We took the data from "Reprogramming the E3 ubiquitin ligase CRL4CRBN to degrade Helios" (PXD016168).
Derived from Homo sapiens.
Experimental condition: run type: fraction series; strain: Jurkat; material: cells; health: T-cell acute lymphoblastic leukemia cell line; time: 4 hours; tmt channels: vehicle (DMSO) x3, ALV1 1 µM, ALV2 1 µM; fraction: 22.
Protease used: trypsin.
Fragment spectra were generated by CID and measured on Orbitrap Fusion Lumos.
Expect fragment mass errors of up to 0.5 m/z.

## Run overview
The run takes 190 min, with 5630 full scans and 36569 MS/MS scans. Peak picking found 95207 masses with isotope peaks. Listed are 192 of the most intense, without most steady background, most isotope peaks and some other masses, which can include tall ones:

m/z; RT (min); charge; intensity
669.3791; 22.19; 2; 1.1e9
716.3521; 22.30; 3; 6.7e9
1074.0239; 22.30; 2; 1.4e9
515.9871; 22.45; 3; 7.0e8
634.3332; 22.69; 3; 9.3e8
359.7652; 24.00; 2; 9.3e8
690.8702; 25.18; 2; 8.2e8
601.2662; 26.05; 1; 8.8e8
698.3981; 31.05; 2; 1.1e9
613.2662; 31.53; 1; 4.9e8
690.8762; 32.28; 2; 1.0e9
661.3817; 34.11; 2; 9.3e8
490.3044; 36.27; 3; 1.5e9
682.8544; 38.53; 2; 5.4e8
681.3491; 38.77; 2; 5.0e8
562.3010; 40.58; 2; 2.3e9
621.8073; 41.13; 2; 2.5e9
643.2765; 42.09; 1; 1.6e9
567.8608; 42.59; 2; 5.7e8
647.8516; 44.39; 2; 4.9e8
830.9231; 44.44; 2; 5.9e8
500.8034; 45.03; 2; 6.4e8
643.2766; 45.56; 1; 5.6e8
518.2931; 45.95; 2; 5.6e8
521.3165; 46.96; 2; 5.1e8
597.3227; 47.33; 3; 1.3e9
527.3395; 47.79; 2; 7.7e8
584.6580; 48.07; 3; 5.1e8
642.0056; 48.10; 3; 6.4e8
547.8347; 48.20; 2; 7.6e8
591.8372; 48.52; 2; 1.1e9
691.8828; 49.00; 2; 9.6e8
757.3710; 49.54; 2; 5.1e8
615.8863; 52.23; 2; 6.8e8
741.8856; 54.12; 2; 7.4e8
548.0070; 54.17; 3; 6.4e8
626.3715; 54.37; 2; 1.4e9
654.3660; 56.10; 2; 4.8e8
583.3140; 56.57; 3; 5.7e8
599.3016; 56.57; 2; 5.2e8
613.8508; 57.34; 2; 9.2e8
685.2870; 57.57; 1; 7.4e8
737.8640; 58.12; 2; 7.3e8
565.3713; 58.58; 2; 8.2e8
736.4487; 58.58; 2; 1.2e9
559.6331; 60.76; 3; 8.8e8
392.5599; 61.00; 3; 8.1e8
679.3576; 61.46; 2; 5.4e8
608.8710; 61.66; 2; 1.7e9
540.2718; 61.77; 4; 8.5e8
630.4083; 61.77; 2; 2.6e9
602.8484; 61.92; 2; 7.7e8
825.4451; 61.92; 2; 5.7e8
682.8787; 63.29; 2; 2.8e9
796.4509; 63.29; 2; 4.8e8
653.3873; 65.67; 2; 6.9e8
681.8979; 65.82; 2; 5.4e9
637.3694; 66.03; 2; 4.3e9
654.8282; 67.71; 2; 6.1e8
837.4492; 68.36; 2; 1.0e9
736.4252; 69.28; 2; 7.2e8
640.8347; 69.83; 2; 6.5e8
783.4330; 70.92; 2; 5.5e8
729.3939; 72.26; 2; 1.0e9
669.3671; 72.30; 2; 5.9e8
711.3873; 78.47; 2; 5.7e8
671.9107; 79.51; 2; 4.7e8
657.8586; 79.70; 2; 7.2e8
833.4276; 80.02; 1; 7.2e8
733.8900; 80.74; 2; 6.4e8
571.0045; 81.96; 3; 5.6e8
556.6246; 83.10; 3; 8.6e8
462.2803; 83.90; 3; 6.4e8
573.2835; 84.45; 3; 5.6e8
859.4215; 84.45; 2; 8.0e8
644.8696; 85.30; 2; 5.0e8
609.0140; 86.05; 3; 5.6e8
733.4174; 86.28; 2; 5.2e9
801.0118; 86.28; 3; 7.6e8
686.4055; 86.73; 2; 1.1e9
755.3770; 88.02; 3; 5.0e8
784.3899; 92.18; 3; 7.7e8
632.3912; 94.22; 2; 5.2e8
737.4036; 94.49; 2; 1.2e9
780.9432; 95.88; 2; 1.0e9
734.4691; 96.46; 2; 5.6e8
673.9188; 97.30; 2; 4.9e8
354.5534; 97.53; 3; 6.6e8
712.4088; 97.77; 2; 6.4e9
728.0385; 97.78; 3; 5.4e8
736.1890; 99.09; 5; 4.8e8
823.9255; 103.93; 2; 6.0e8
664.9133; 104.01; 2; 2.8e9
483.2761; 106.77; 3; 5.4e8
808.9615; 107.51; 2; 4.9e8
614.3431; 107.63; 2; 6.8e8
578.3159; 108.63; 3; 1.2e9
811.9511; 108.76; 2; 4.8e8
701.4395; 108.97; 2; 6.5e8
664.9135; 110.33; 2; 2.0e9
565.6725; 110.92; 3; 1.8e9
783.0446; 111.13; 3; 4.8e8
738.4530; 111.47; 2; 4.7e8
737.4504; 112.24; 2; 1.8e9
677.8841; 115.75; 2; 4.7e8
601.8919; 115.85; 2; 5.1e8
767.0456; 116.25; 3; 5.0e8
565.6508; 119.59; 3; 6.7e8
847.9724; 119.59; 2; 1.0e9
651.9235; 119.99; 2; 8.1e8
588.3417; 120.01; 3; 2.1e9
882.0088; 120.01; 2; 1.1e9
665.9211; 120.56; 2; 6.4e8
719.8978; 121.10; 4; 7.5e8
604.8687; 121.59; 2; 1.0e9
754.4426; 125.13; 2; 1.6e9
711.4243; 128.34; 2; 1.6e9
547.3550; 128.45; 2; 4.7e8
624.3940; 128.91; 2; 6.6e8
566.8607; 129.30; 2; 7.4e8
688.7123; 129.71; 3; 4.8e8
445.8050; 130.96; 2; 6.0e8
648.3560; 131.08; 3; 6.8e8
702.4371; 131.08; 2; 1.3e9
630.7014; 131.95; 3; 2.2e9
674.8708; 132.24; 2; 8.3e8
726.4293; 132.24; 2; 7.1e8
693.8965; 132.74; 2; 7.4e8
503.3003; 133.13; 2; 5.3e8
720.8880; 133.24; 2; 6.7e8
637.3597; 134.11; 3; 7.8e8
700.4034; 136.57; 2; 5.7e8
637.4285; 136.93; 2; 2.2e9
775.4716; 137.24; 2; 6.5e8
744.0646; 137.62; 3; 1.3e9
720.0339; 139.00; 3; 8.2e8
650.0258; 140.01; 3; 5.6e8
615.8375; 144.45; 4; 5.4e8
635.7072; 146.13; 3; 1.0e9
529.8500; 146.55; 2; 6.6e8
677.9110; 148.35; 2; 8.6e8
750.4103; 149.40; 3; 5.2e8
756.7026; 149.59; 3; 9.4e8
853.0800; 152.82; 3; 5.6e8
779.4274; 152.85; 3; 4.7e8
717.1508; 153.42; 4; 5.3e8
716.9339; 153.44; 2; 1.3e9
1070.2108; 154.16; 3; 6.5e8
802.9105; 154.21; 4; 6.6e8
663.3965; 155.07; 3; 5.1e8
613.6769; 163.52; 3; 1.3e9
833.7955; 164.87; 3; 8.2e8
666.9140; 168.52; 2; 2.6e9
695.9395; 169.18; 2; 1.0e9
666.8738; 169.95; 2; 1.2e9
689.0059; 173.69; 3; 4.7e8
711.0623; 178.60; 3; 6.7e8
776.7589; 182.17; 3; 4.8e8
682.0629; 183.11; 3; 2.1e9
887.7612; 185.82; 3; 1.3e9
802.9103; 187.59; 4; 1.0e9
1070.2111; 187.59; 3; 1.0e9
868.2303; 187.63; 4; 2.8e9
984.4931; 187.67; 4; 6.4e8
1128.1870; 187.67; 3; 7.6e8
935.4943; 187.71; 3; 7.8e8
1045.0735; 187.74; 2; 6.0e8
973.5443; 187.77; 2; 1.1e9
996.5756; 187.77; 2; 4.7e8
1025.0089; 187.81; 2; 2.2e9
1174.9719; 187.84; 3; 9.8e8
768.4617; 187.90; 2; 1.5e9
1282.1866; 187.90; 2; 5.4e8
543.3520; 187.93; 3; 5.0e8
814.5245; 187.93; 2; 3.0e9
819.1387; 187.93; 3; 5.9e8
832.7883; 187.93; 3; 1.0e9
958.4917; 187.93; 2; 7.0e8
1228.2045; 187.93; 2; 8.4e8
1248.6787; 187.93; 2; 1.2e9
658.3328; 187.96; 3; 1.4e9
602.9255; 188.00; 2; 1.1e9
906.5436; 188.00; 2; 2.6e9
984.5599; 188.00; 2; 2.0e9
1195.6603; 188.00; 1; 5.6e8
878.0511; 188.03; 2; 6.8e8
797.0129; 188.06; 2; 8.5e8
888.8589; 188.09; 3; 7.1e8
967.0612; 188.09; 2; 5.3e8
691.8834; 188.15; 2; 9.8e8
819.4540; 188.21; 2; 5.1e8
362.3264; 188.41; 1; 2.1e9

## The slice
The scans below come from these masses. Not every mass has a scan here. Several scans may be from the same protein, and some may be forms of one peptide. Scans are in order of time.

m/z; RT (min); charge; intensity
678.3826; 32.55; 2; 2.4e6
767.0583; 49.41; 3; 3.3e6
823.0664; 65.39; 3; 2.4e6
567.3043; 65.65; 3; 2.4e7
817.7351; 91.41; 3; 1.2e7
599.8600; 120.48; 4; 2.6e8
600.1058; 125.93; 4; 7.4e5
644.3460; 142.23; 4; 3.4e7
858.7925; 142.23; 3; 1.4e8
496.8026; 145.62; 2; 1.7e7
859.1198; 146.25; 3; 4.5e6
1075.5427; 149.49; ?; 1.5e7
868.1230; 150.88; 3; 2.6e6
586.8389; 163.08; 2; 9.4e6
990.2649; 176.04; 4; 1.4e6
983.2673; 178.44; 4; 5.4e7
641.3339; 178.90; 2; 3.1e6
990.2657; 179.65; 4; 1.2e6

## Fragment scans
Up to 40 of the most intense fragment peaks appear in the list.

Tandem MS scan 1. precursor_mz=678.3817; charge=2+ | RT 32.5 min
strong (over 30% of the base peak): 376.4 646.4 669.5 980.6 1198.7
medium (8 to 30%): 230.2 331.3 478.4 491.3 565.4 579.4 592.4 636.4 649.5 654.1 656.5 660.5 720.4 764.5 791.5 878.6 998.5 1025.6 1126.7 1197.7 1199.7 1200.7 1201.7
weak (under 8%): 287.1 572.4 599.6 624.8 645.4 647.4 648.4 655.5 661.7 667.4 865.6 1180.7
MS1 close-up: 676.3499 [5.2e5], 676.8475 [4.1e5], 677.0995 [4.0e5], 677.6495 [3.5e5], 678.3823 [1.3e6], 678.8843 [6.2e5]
Leading candidate: [TMT6plex]-TFSAQTDK[TMT6plex]
Chance of being right: 0.99
Peak labels:
b1	331.3
y1	376.4
b2	478.4
y2	491.3
b3	565.4
y3	592.4
b4	636.4
prec-H2O++	669.5
y4	720.4
b5	764.5
y5	791.5
b6	865.6
y6	878.6
b7	980.6
y7	1025.6

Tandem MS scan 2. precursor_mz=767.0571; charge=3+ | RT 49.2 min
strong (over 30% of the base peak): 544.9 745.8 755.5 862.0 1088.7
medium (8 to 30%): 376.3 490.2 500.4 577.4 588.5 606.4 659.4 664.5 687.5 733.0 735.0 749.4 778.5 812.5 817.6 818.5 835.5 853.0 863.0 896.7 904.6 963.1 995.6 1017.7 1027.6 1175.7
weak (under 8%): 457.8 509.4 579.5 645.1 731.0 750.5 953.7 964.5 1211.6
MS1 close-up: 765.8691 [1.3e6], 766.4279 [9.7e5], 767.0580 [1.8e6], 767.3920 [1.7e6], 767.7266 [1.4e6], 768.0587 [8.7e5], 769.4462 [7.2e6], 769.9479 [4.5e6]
Leading candidate: [TMT6plex]-LQTSSASLASC[Carbamidomethyl]EGNSSNK[TMT6plex]
Chance of being right: 0.99
Peak labels:
y1	376.3
y2	490.2
b8++	509.4
b9++	544.9
y3	577.4
b10-H2O++	579.5
b10++	588.5
y9++	606.4
b4	659.4
y4	664.5
b12++ or y12-H2O++	733.0
y5	778.5
b6	817.6
b14++ or y6-NH3	818.5
y6	835.5
b15-H2O++	853.0
b15++	862.0
b16-H2O++	896.7
b7	904.6
b17-H2O++	953.7
y7	964.5
b8	1017.7
b9	1088.7
b10	1175.7
y9	1211.6

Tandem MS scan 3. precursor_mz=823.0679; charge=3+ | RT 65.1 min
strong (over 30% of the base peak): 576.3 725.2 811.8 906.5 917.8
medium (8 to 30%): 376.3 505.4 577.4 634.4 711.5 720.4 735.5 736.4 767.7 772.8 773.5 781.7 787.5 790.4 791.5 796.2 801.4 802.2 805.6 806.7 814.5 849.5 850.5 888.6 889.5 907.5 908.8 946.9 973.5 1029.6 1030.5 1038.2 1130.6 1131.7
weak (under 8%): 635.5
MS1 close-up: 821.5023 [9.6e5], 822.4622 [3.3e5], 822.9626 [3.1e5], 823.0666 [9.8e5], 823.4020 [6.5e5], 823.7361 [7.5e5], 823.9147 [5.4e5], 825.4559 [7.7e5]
Leading candidate: [TMT6plex]-C[Carbamidomethyl]GEPQDLTM[Oxidation]NGLGNTEEK[TMT6plex]
Chance of being right: 0.99
Peak labels:
y1	376.3
y2	505.4
b3	576.3
b3 isotope	577.4
y3	634.4
y3 isotope	635.5
b11++	725.2
y4	735.5
y4 isotope	736.4
a5	773.5
b12++	781.7
y5	849.5
y5 isotope	850.5
y6	906.5
y6 isotope	907.5
b15++	917.8
b7	1029.6
b7 isotope	1030.5
b8	1130.6

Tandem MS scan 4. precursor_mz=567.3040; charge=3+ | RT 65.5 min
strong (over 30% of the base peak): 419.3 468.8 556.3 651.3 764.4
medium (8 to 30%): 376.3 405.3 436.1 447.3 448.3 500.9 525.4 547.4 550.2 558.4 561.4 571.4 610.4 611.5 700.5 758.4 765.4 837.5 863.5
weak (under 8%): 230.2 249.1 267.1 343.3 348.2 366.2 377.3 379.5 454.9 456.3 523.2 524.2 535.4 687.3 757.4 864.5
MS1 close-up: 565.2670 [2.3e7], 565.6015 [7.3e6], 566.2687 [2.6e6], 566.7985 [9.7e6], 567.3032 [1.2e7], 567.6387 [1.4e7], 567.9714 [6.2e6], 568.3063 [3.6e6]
Leading candidate: [TMT6plex]-LLDEHVLTC[Carbamidomethyl]TNR
Chance of being right: 0.99
Peak labels:
b1	343.3
b5++	419.3
b2	456.3
b6++	468.8
y8++	500.9
b7++	525.4
y4	550.2
y9-H2O++	556.3
prec-H2O+++	561.4
b3	571.4
y5	651.3
b4	700.5
y6	764.4
y6 isotope	765.4
b5	837.5
y7	863.5
y7 isotope	864.5

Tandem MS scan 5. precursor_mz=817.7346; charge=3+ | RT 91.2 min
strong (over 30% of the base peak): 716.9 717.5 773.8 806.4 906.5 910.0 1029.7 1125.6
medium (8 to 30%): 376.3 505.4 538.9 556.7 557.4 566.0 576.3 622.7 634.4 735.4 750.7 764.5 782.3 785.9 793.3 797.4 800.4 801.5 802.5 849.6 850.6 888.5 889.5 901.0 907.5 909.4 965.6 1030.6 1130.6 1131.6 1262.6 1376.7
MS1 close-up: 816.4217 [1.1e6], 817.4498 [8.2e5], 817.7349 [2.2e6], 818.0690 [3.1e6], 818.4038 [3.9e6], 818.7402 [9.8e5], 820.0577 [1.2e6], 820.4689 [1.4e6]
Compared with scan 3, this peptide measures about 16.00 Da lighter. Shared peaks include scan 3's b3, b8, y1, y2, y3, y4, y5 and y6. Shifted by that mass, divided by the ion's charge: that scan's b11++ to 716.9, b12++ to 773.8, b15++ to 909.4.
Leading candidate: [TMT6plex]-C[Carbamidomethyl]GEPQDLTMNGLGNTEEK[TMT6plex]
Chance of being right: 0.99
Peak labels:
y1	376.3
y2	505.4
y8++	538.9
b8++	566.0
b3	576.3
y3	634.4
b11++	716.9
y4	735.4
b12-H2O++	764.5
b12++	773.8
y5	849.6
y6-H2O or a6	888.5
y6-NH3	889.5
y6	906.5
y6 isotope	907.5
b15++	909.4
b17-H2O++ or b7	1029.7
b8	1130.6
b8 isotope	1131.6

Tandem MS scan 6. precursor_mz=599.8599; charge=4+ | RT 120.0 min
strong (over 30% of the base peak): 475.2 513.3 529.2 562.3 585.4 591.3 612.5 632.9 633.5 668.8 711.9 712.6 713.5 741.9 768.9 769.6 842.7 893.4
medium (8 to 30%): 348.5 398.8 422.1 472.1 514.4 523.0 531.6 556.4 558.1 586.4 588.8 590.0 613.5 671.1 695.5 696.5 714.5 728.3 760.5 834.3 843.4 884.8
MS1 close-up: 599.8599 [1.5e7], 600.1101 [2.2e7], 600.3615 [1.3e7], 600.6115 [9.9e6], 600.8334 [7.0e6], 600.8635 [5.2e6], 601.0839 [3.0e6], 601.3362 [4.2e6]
Leading candidate: [TMT6plex]-VALVTFNSAAHNK[TMT6plex]PSLIR
Chance of being right: 0.99
Peak labels:
y6++	472.1
y11+++	475.2
b3	513.3
b3 isotope	514.4
b9-H2O++	558.1
y13+++	562.3
y5	585.4
y5 isotope	586.4
b4	612.5
b4 isotope	613.5
y9++	632.9
y10++	668.8
b11++	671.1
b5-H2O	695.5
y11++	711.9
b5	713.5
b5 isotope	714.5
b12++	728.3
y12++	768.9
y13++	842.7
y14++	893.4

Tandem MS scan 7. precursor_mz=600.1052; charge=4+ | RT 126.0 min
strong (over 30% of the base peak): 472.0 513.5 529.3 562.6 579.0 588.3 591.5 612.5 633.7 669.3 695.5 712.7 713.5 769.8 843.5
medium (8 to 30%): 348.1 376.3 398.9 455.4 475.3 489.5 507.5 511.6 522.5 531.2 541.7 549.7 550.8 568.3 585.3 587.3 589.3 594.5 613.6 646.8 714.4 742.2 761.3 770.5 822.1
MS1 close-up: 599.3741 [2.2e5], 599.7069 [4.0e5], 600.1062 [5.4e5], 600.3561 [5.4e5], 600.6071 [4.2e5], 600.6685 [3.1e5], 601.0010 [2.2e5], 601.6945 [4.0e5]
Relative to scan 6, the neutral mass is about 0.98 Da heavier. Recurring here: that scan's b4, y5, y6++ and y13+++.
Leading candidate: [TMT6plex]-VALVTFNSAAHN[Deamidated]K[TMT6plex]PSLIR
Chance of being right: 0.95
Peak labels:
y6++	472.0
b3 or y12+++	513.5
y13+++	562.6
y5-NH3	568.3
y5	585.3
b4-H2O	594.5
b4	612.5
b4 isotope	613.6
y9++	633.7
y10++	669.3
b5-H2O	695.5
y11++	712.7
y12++	769.8

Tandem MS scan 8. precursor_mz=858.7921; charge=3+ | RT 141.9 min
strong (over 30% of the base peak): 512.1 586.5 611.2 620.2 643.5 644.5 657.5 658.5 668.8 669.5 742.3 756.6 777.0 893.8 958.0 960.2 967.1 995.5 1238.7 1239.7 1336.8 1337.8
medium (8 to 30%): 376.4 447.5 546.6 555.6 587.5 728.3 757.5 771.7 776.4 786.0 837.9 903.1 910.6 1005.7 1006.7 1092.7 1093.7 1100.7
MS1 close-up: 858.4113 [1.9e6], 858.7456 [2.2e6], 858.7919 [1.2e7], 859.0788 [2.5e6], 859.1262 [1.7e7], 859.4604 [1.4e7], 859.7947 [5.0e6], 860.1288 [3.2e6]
Leading candidate: [TMT6plex]-GAALDVHESEPFSFSQGPLK[TMT6plex]
Chance of being right: 0.99
Peak labels:
y1	376.4
b7++	447.5
b8++	512.1
b9++	555.6
y3	586.5
y3 isotope	587.5
b10++	620.2
y4	643.5
y4 isotope	644.5
b5	657.5
b5 isotope	658.5
y10++ or b11++	668.8
b12++	742.3
b6	756.6
b6 isotope	757.5
y5	771.7
y12++	777.0
b15-H2O++ or b7	893.8
y7	1005.7
y8	1092.7
y8 isotope	1093.7
b10	1238.7
y10	1336.8

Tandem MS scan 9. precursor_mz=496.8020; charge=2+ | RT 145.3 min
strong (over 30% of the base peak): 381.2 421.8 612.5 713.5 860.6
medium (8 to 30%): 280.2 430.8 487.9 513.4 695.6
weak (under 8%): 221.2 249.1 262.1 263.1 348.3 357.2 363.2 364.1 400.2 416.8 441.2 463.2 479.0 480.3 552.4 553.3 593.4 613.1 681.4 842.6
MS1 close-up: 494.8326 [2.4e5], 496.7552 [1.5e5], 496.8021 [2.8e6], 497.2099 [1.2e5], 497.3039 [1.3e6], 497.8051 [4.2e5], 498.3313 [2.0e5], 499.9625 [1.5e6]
Relative to scan 6, the neutral mass is about 1403.82 Da lighter. The peaks in common include scan 6's b3, b4 and b5.
Leading candidate: [TMT6plex]-VALVTFN
Chance of being right: 0.99
Peak labels:
y2-H2O	262.1
y2-NH3	263.1
y2	280.2
y3-NH3	364.1
y3	381.2
y4	480.3
prec-H2O++	487.9
b3	513.4
b4	612.5
b5-H2O	695.6
b5	713.5
b6-H2O	842.6
b6	860.6

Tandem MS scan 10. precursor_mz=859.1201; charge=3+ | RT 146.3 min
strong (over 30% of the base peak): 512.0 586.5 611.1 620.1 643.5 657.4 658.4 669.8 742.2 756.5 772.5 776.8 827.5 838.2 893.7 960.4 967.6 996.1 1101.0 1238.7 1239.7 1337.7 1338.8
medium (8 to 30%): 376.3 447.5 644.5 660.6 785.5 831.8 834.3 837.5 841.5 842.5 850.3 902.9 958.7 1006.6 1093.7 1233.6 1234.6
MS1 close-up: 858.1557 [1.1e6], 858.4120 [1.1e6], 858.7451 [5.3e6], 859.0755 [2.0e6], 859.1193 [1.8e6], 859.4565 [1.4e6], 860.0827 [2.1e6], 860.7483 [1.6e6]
Relative to scan 8, this peptide measures about 0.98 Da heavier. The peaks in common include scan 8's b7++, b8++, b10, b10++, b12++, y1, y3 and y4.
Leading candidate: [TMT6plex]-GAALDVHESEPFSFSQ[Deamidated]GPLK[TMT6plex]
Chance of being right: 0.98
Peak labels:
y1	376.3
b7++	447.5
b8++	512.0
y3	586.5
b10++	620.1
y4	643.5
y4 isotope	644.5
b5	657.4
b5 isotope	658.4
y10-H2O++	660.6
y10++	669.8
b12++	742.2
b6	756.5
y5	772.5
b13++	785.5
y6-H2O	841.5
b15-H2O++ or b7	893.7
b15++	902.9
y15++	960.4
y7	1006.6
y8	1093.7
b10	1238.7
b10 isotope	1239.7
y10	1337.7
y10 isotope	1338.8

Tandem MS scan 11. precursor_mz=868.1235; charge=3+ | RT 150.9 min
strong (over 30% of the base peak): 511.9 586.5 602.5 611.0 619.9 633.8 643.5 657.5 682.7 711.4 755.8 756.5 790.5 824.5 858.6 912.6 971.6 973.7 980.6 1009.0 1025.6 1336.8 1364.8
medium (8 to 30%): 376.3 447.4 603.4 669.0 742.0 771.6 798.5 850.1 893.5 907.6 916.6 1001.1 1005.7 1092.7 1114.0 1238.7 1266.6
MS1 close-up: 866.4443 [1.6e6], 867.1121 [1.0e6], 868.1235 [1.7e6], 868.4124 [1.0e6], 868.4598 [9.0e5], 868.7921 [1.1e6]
Against scan 8, this peptide measures about 27.99 Da heavier. Recurring here: scan 8's b8++, y1, y3, y4, y5, y7, y8 and y10. Shifted by that mass, divided by the ion's charge: that scan's b10 to 1266.6, b10++ to 633.8.
Leading candidate: [TMT6plex]-GAALDVHES[Formyl]EPFSFSQGPLK[TMT6plex]
Chance of being right: 0.85
Also possible: none of these (prob. 0.15)
Peak labels:
y1	376.3
b7++	447.4
b8++	511.9
y3	586.5
b10++	633.8
y4	643.5
b5	657.5
y10++	669.0
b11++	682.7
b12++	755.8
b6	756.5
y5	771.6
b13-H2O++ or y12++	790.5
y6	858.6
b7	893.5
b15-H2O++	907.6
b15++	916.6
b16-H2O++	971.6
y15++	973.7
b16++	980.6
y7	1005.7
b17++	1009.0
y8	1092.7
b19++ or y18-H2O++	1114.0
a10	1238.7
b10	1266.6
y10	1336.8

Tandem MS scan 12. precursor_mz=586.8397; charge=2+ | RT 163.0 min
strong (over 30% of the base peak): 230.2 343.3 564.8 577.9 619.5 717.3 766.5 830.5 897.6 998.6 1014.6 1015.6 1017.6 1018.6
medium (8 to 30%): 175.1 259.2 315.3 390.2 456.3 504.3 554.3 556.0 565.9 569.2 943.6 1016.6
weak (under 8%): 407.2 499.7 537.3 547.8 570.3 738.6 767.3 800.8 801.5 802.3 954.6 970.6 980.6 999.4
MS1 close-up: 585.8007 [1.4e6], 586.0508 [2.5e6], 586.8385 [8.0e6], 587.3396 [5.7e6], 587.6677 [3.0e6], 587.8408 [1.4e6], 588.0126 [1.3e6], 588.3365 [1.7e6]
Leading candidate: [TMT6plex]-ILYFMTR
Chance of being right: 0.99
Peak labels:
y1	175.1
y2-NH3	259.2
a1	315.3
b1	343.3
y3-NH3	390.2
y3	407.2
b2	456.3
y4-NH3	537.3
y4	554.3
prec-H2O++	577.9
b3	619.5
y5	717.3
a4	738.6
b4	766.5
y6	830.5
b5	897.6
a6	970.6
b6-H2O	980.6
b6	998.6

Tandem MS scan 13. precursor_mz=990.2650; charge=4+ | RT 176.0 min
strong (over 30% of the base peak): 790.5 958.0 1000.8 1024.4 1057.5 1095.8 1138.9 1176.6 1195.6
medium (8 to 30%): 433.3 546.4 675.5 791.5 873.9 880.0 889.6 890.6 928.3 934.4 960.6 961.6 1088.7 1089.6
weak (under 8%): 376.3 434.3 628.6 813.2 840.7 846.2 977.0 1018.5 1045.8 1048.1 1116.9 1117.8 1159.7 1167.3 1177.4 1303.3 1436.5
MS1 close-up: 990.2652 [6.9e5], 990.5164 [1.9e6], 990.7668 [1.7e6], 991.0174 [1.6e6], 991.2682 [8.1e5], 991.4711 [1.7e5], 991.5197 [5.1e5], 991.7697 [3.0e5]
Leading candidate: [TMT6plex]-WSGPLS[Formyl]LQEVDEQPQHPLHVTYAGAAVDELGK[TMT6plex]
Chance of being right: 0.15
Also possible: [TMT6plex]-WS[Formyl]GPLSLQEVDEQPQHPLHVTYAGAAVDELGK[TMT6plex] (prob. 0.15); [TMT6plex]-WSGPLSLQEVDEQPQHPLHVT[Formyl]YAGAAVDELGK[TMT6plex] (prob. 0.05); none of these (prob. 0.65)
These differ only in where the modification sits.
Peak labels (top candidate):
y1	376.3
y2	433.3
y2 isotope	434.3
y3	546.4
y4	675.5
y5	790.5
y5 isotope	791.5
b20+++	846.2
y6	889.6
y6 isotope	890.6
y7	960.6
y7 isotope	961.6
y9	1088.7
y19++	1116.9
y10	1159.7

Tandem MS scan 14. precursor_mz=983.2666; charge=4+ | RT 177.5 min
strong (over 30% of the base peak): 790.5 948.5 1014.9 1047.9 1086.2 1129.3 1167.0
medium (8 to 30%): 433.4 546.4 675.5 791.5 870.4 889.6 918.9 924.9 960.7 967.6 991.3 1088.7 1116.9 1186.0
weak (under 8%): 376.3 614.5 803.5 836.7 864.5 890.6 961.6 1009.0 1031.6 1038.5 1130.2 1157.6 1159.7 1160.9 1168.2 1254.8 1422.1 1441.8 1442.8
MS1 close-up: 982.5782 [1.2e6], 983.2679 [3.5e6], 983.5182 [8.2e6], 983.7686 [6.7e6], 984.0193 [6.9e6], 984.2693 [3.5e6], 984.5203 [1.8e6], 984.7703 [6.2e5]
Leading candidate: [TMT6plex]-WSGPLSLQEVDEQPQHPLHVTYAGAAVDELGK[TMT6plex]
Chance of being right: 0.90
Peak labels:
y1	376.3
y2	433.4
y3	546.4
b9++	614.5
y4	675.5
y5	790.5
y5 isotope	791.5
b21+++	870.4
y6	889.6
y6 isotope	890.6
b22+++	924.9
b23+++	948.5
y7	960.7
y7 isotope	961.6
b24+++	967.6
b25+++	991.3
b26+++	1014.9
y8	1031.6
b27+++	1047.9
b28+++	1086.2
y9	1088.7
y19++	1116.9
b29+++	1129.3
y10	1159.7
b30+++	1167.0
b31+++	1186.0
b23++	1422.1
b11	1441.8
b11 isotope	1442.8

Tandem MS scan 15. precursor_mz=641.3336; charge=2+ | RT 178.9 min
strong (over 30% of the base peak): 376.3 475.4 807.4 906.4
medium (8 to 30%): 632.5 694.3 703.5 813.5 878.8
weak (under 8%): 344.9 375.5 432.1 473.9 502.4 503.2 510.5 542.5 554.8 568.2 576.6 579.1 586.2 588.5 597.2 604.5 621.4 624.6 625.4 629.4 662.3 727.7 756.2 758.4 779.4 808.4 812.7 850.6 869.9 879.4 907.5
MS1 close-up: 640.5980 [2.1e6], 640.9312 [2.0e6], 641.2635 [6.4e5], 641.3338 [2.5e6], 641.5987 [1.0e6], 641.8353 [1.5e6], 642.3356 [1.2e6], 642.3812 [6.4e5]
Leading candidate: [Acetyl]-MEEFDLVK[TMT6plex]
Chance of being right: 0.99
Peak labels:
y1	376.3
b3	432.1
y2	475.4
y7++	554.8
y3	588.5
prec-H2O++	632.5
b5	694.3
y4	703.5
a6	779.4
b6	807.4
b6 isotope	808.4
y5	850.6
b7	906.4
b7 isotope	907.5

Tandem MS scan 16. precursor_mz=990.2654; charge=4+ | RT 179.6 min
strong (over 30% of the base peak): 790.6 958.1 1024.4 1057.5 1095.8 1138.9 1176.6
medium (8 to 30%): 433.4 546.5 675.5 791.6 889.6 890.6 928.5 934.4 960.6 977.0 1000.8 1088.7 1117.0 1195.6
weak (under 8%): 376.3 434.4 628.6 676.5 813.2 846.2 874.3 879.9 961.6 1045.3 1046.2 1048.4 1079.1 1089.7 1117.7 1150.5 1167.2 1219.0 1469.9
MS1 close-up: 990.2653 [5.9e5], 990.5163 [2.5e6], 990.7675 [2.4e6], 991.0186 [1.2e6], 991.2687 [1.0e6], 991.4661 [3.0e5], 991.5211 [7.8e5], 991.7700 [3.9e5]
Leading candidate: [TMT6plex]-WS[Formyl]GPLSLQEVDEQPQHPLHVTYAGAAVDELGK[TMT6plex]
Chance of being right: 0.40
Also possible: [TMT6plex]-WSGPLS[Formyl]LQEVDEQPQHPLHVTYAGAAVDELGK[TMT6plex] (prob. 0.40); none of these (prob. 0.20)
These differ only in where the modification sits.
Peak labels (top candidate):
y1	376.3
y2	433.4
y2 isotope	434.4
y3	546.5
b9++	628.6
y4	675.5
y4 isotope	676.5
y5	790.6
y5 isotope	791.6
y6	889.6
y6 isotope	890.6
y7	960.6
y7 isotope	961.6
b24+++ or b15++	977.0
b16++	1045.3
y9	1088.7
y9 isotope	1089.7
y19++	1117.0
b19++	1219.0
b11	1469.9

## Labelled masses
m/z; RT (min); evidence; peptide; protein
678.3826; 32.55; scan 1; [TMT6plex]-TFSAQTDK[TMT6plex]; ZBTB1
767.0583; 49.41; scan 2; [TMT6plex]-LQTSSASLASC[Carbamidomethyl]EGNSSNK[TMT6plex]; MPHOSPH9
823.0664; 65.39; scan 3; [TMT6plex]-C[Carbamidomethyl]GEPQDLTM[Oxidation]NGLGNTEEK[TMT6plex]; ZBTB1
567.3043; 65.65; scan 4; [TMT6plex]-LLDEHVLTC[Carbamidomethyl]TNR; ZBTB1
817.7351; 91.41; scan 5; [TMT6plex]-C[Carbamidomethyl]GEPQDLTMNGLGNTEEK[TMT6plex]; ZBTB1
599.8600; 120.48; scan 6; [TMT6plex]-VALVTFNSAAHNK[TMT6plex]PSLIR; CAND1
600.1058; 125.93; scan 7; [TMT6plex]-VALVTFNSAAHN[Deamidated]K[TMT6plex]PSLIR; CAND1
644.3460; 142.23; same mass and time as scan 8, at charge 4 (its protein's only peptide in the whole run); [TMT6plex]-GAALDVHESEPFSFSQGPLK[TMT6plex]; CTBP1 (rests on one peptide)
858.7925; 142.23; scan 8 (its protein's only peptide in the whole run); [TMT6plex]-GAALDVHESEPFSFSQGPLK[TMT6plex]; CTBP1 (rests on one peptide)
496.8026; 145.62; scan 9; [TMT6plex]-VALVTFN; CAND1
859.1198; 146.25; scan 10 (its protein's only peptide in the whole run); [TMT6plex]-GAALDVHESEPFSFSQ[Deamidated]GPLK[TMT6plex]; CTBP1 (rests on one peptide)
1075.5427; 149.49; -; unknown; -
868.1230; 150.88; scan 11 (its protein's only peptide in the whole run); [TMT6plex]-GAALDVHES[Formyl]EPFSFSQGPLK[TMT6plex]; CTBP1 (rests on one peptide)
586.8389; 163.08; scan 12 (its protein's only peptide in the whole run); [TMT6plex]-ILYFMTR; KDM1B (rests on one peptide)
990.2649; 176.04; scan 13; [TMT6plex]-WSGPLS[Formyl]LQEVDEQPQHPLHVTYAGAAVDELGK[TMT6plex] (only a guess); PEBP1, if the peptide is right
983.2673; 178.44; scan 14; [TMT6plex]-WSGPLSLQEVDEQPQHPLHVTYAGAAVDELGK[TMT6plex]; PEBP1
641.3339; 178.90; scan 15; [Acetyl]-MEEFDLVK[TMT6plex]; MPHOSPH9
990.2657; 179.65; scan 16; [TMT6plex]-WS[Formyl]GPLSLQEVDEQPQHPLHVTYAGAAVDELGK[TMT6plex] (only a guess); PEBP1, if the peptide is right

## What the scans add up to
- Scans 1, 3, 4 and 5: 3 peptides of Zinc finger and BTB domain-containing protein 1 (ZBTB1, Q9Y2K1). These scans cover residues 230-241, 276-283 and 470-487 of its 713 residues.
- Scans 2 and 15: 2 peptides of M-phase phosphoprotein 9 (MPHOSPH9, Q99550). These scans cover residues 1-8 and 128-145 of its 1183 residues.
- Scans 6, 7 and 9: 2 peptides of Cullin-associated NEDD8-dissociated protein 1 (CAND1, Q86VP6). These scans cover residues 1025-1042 of its 1230 residues.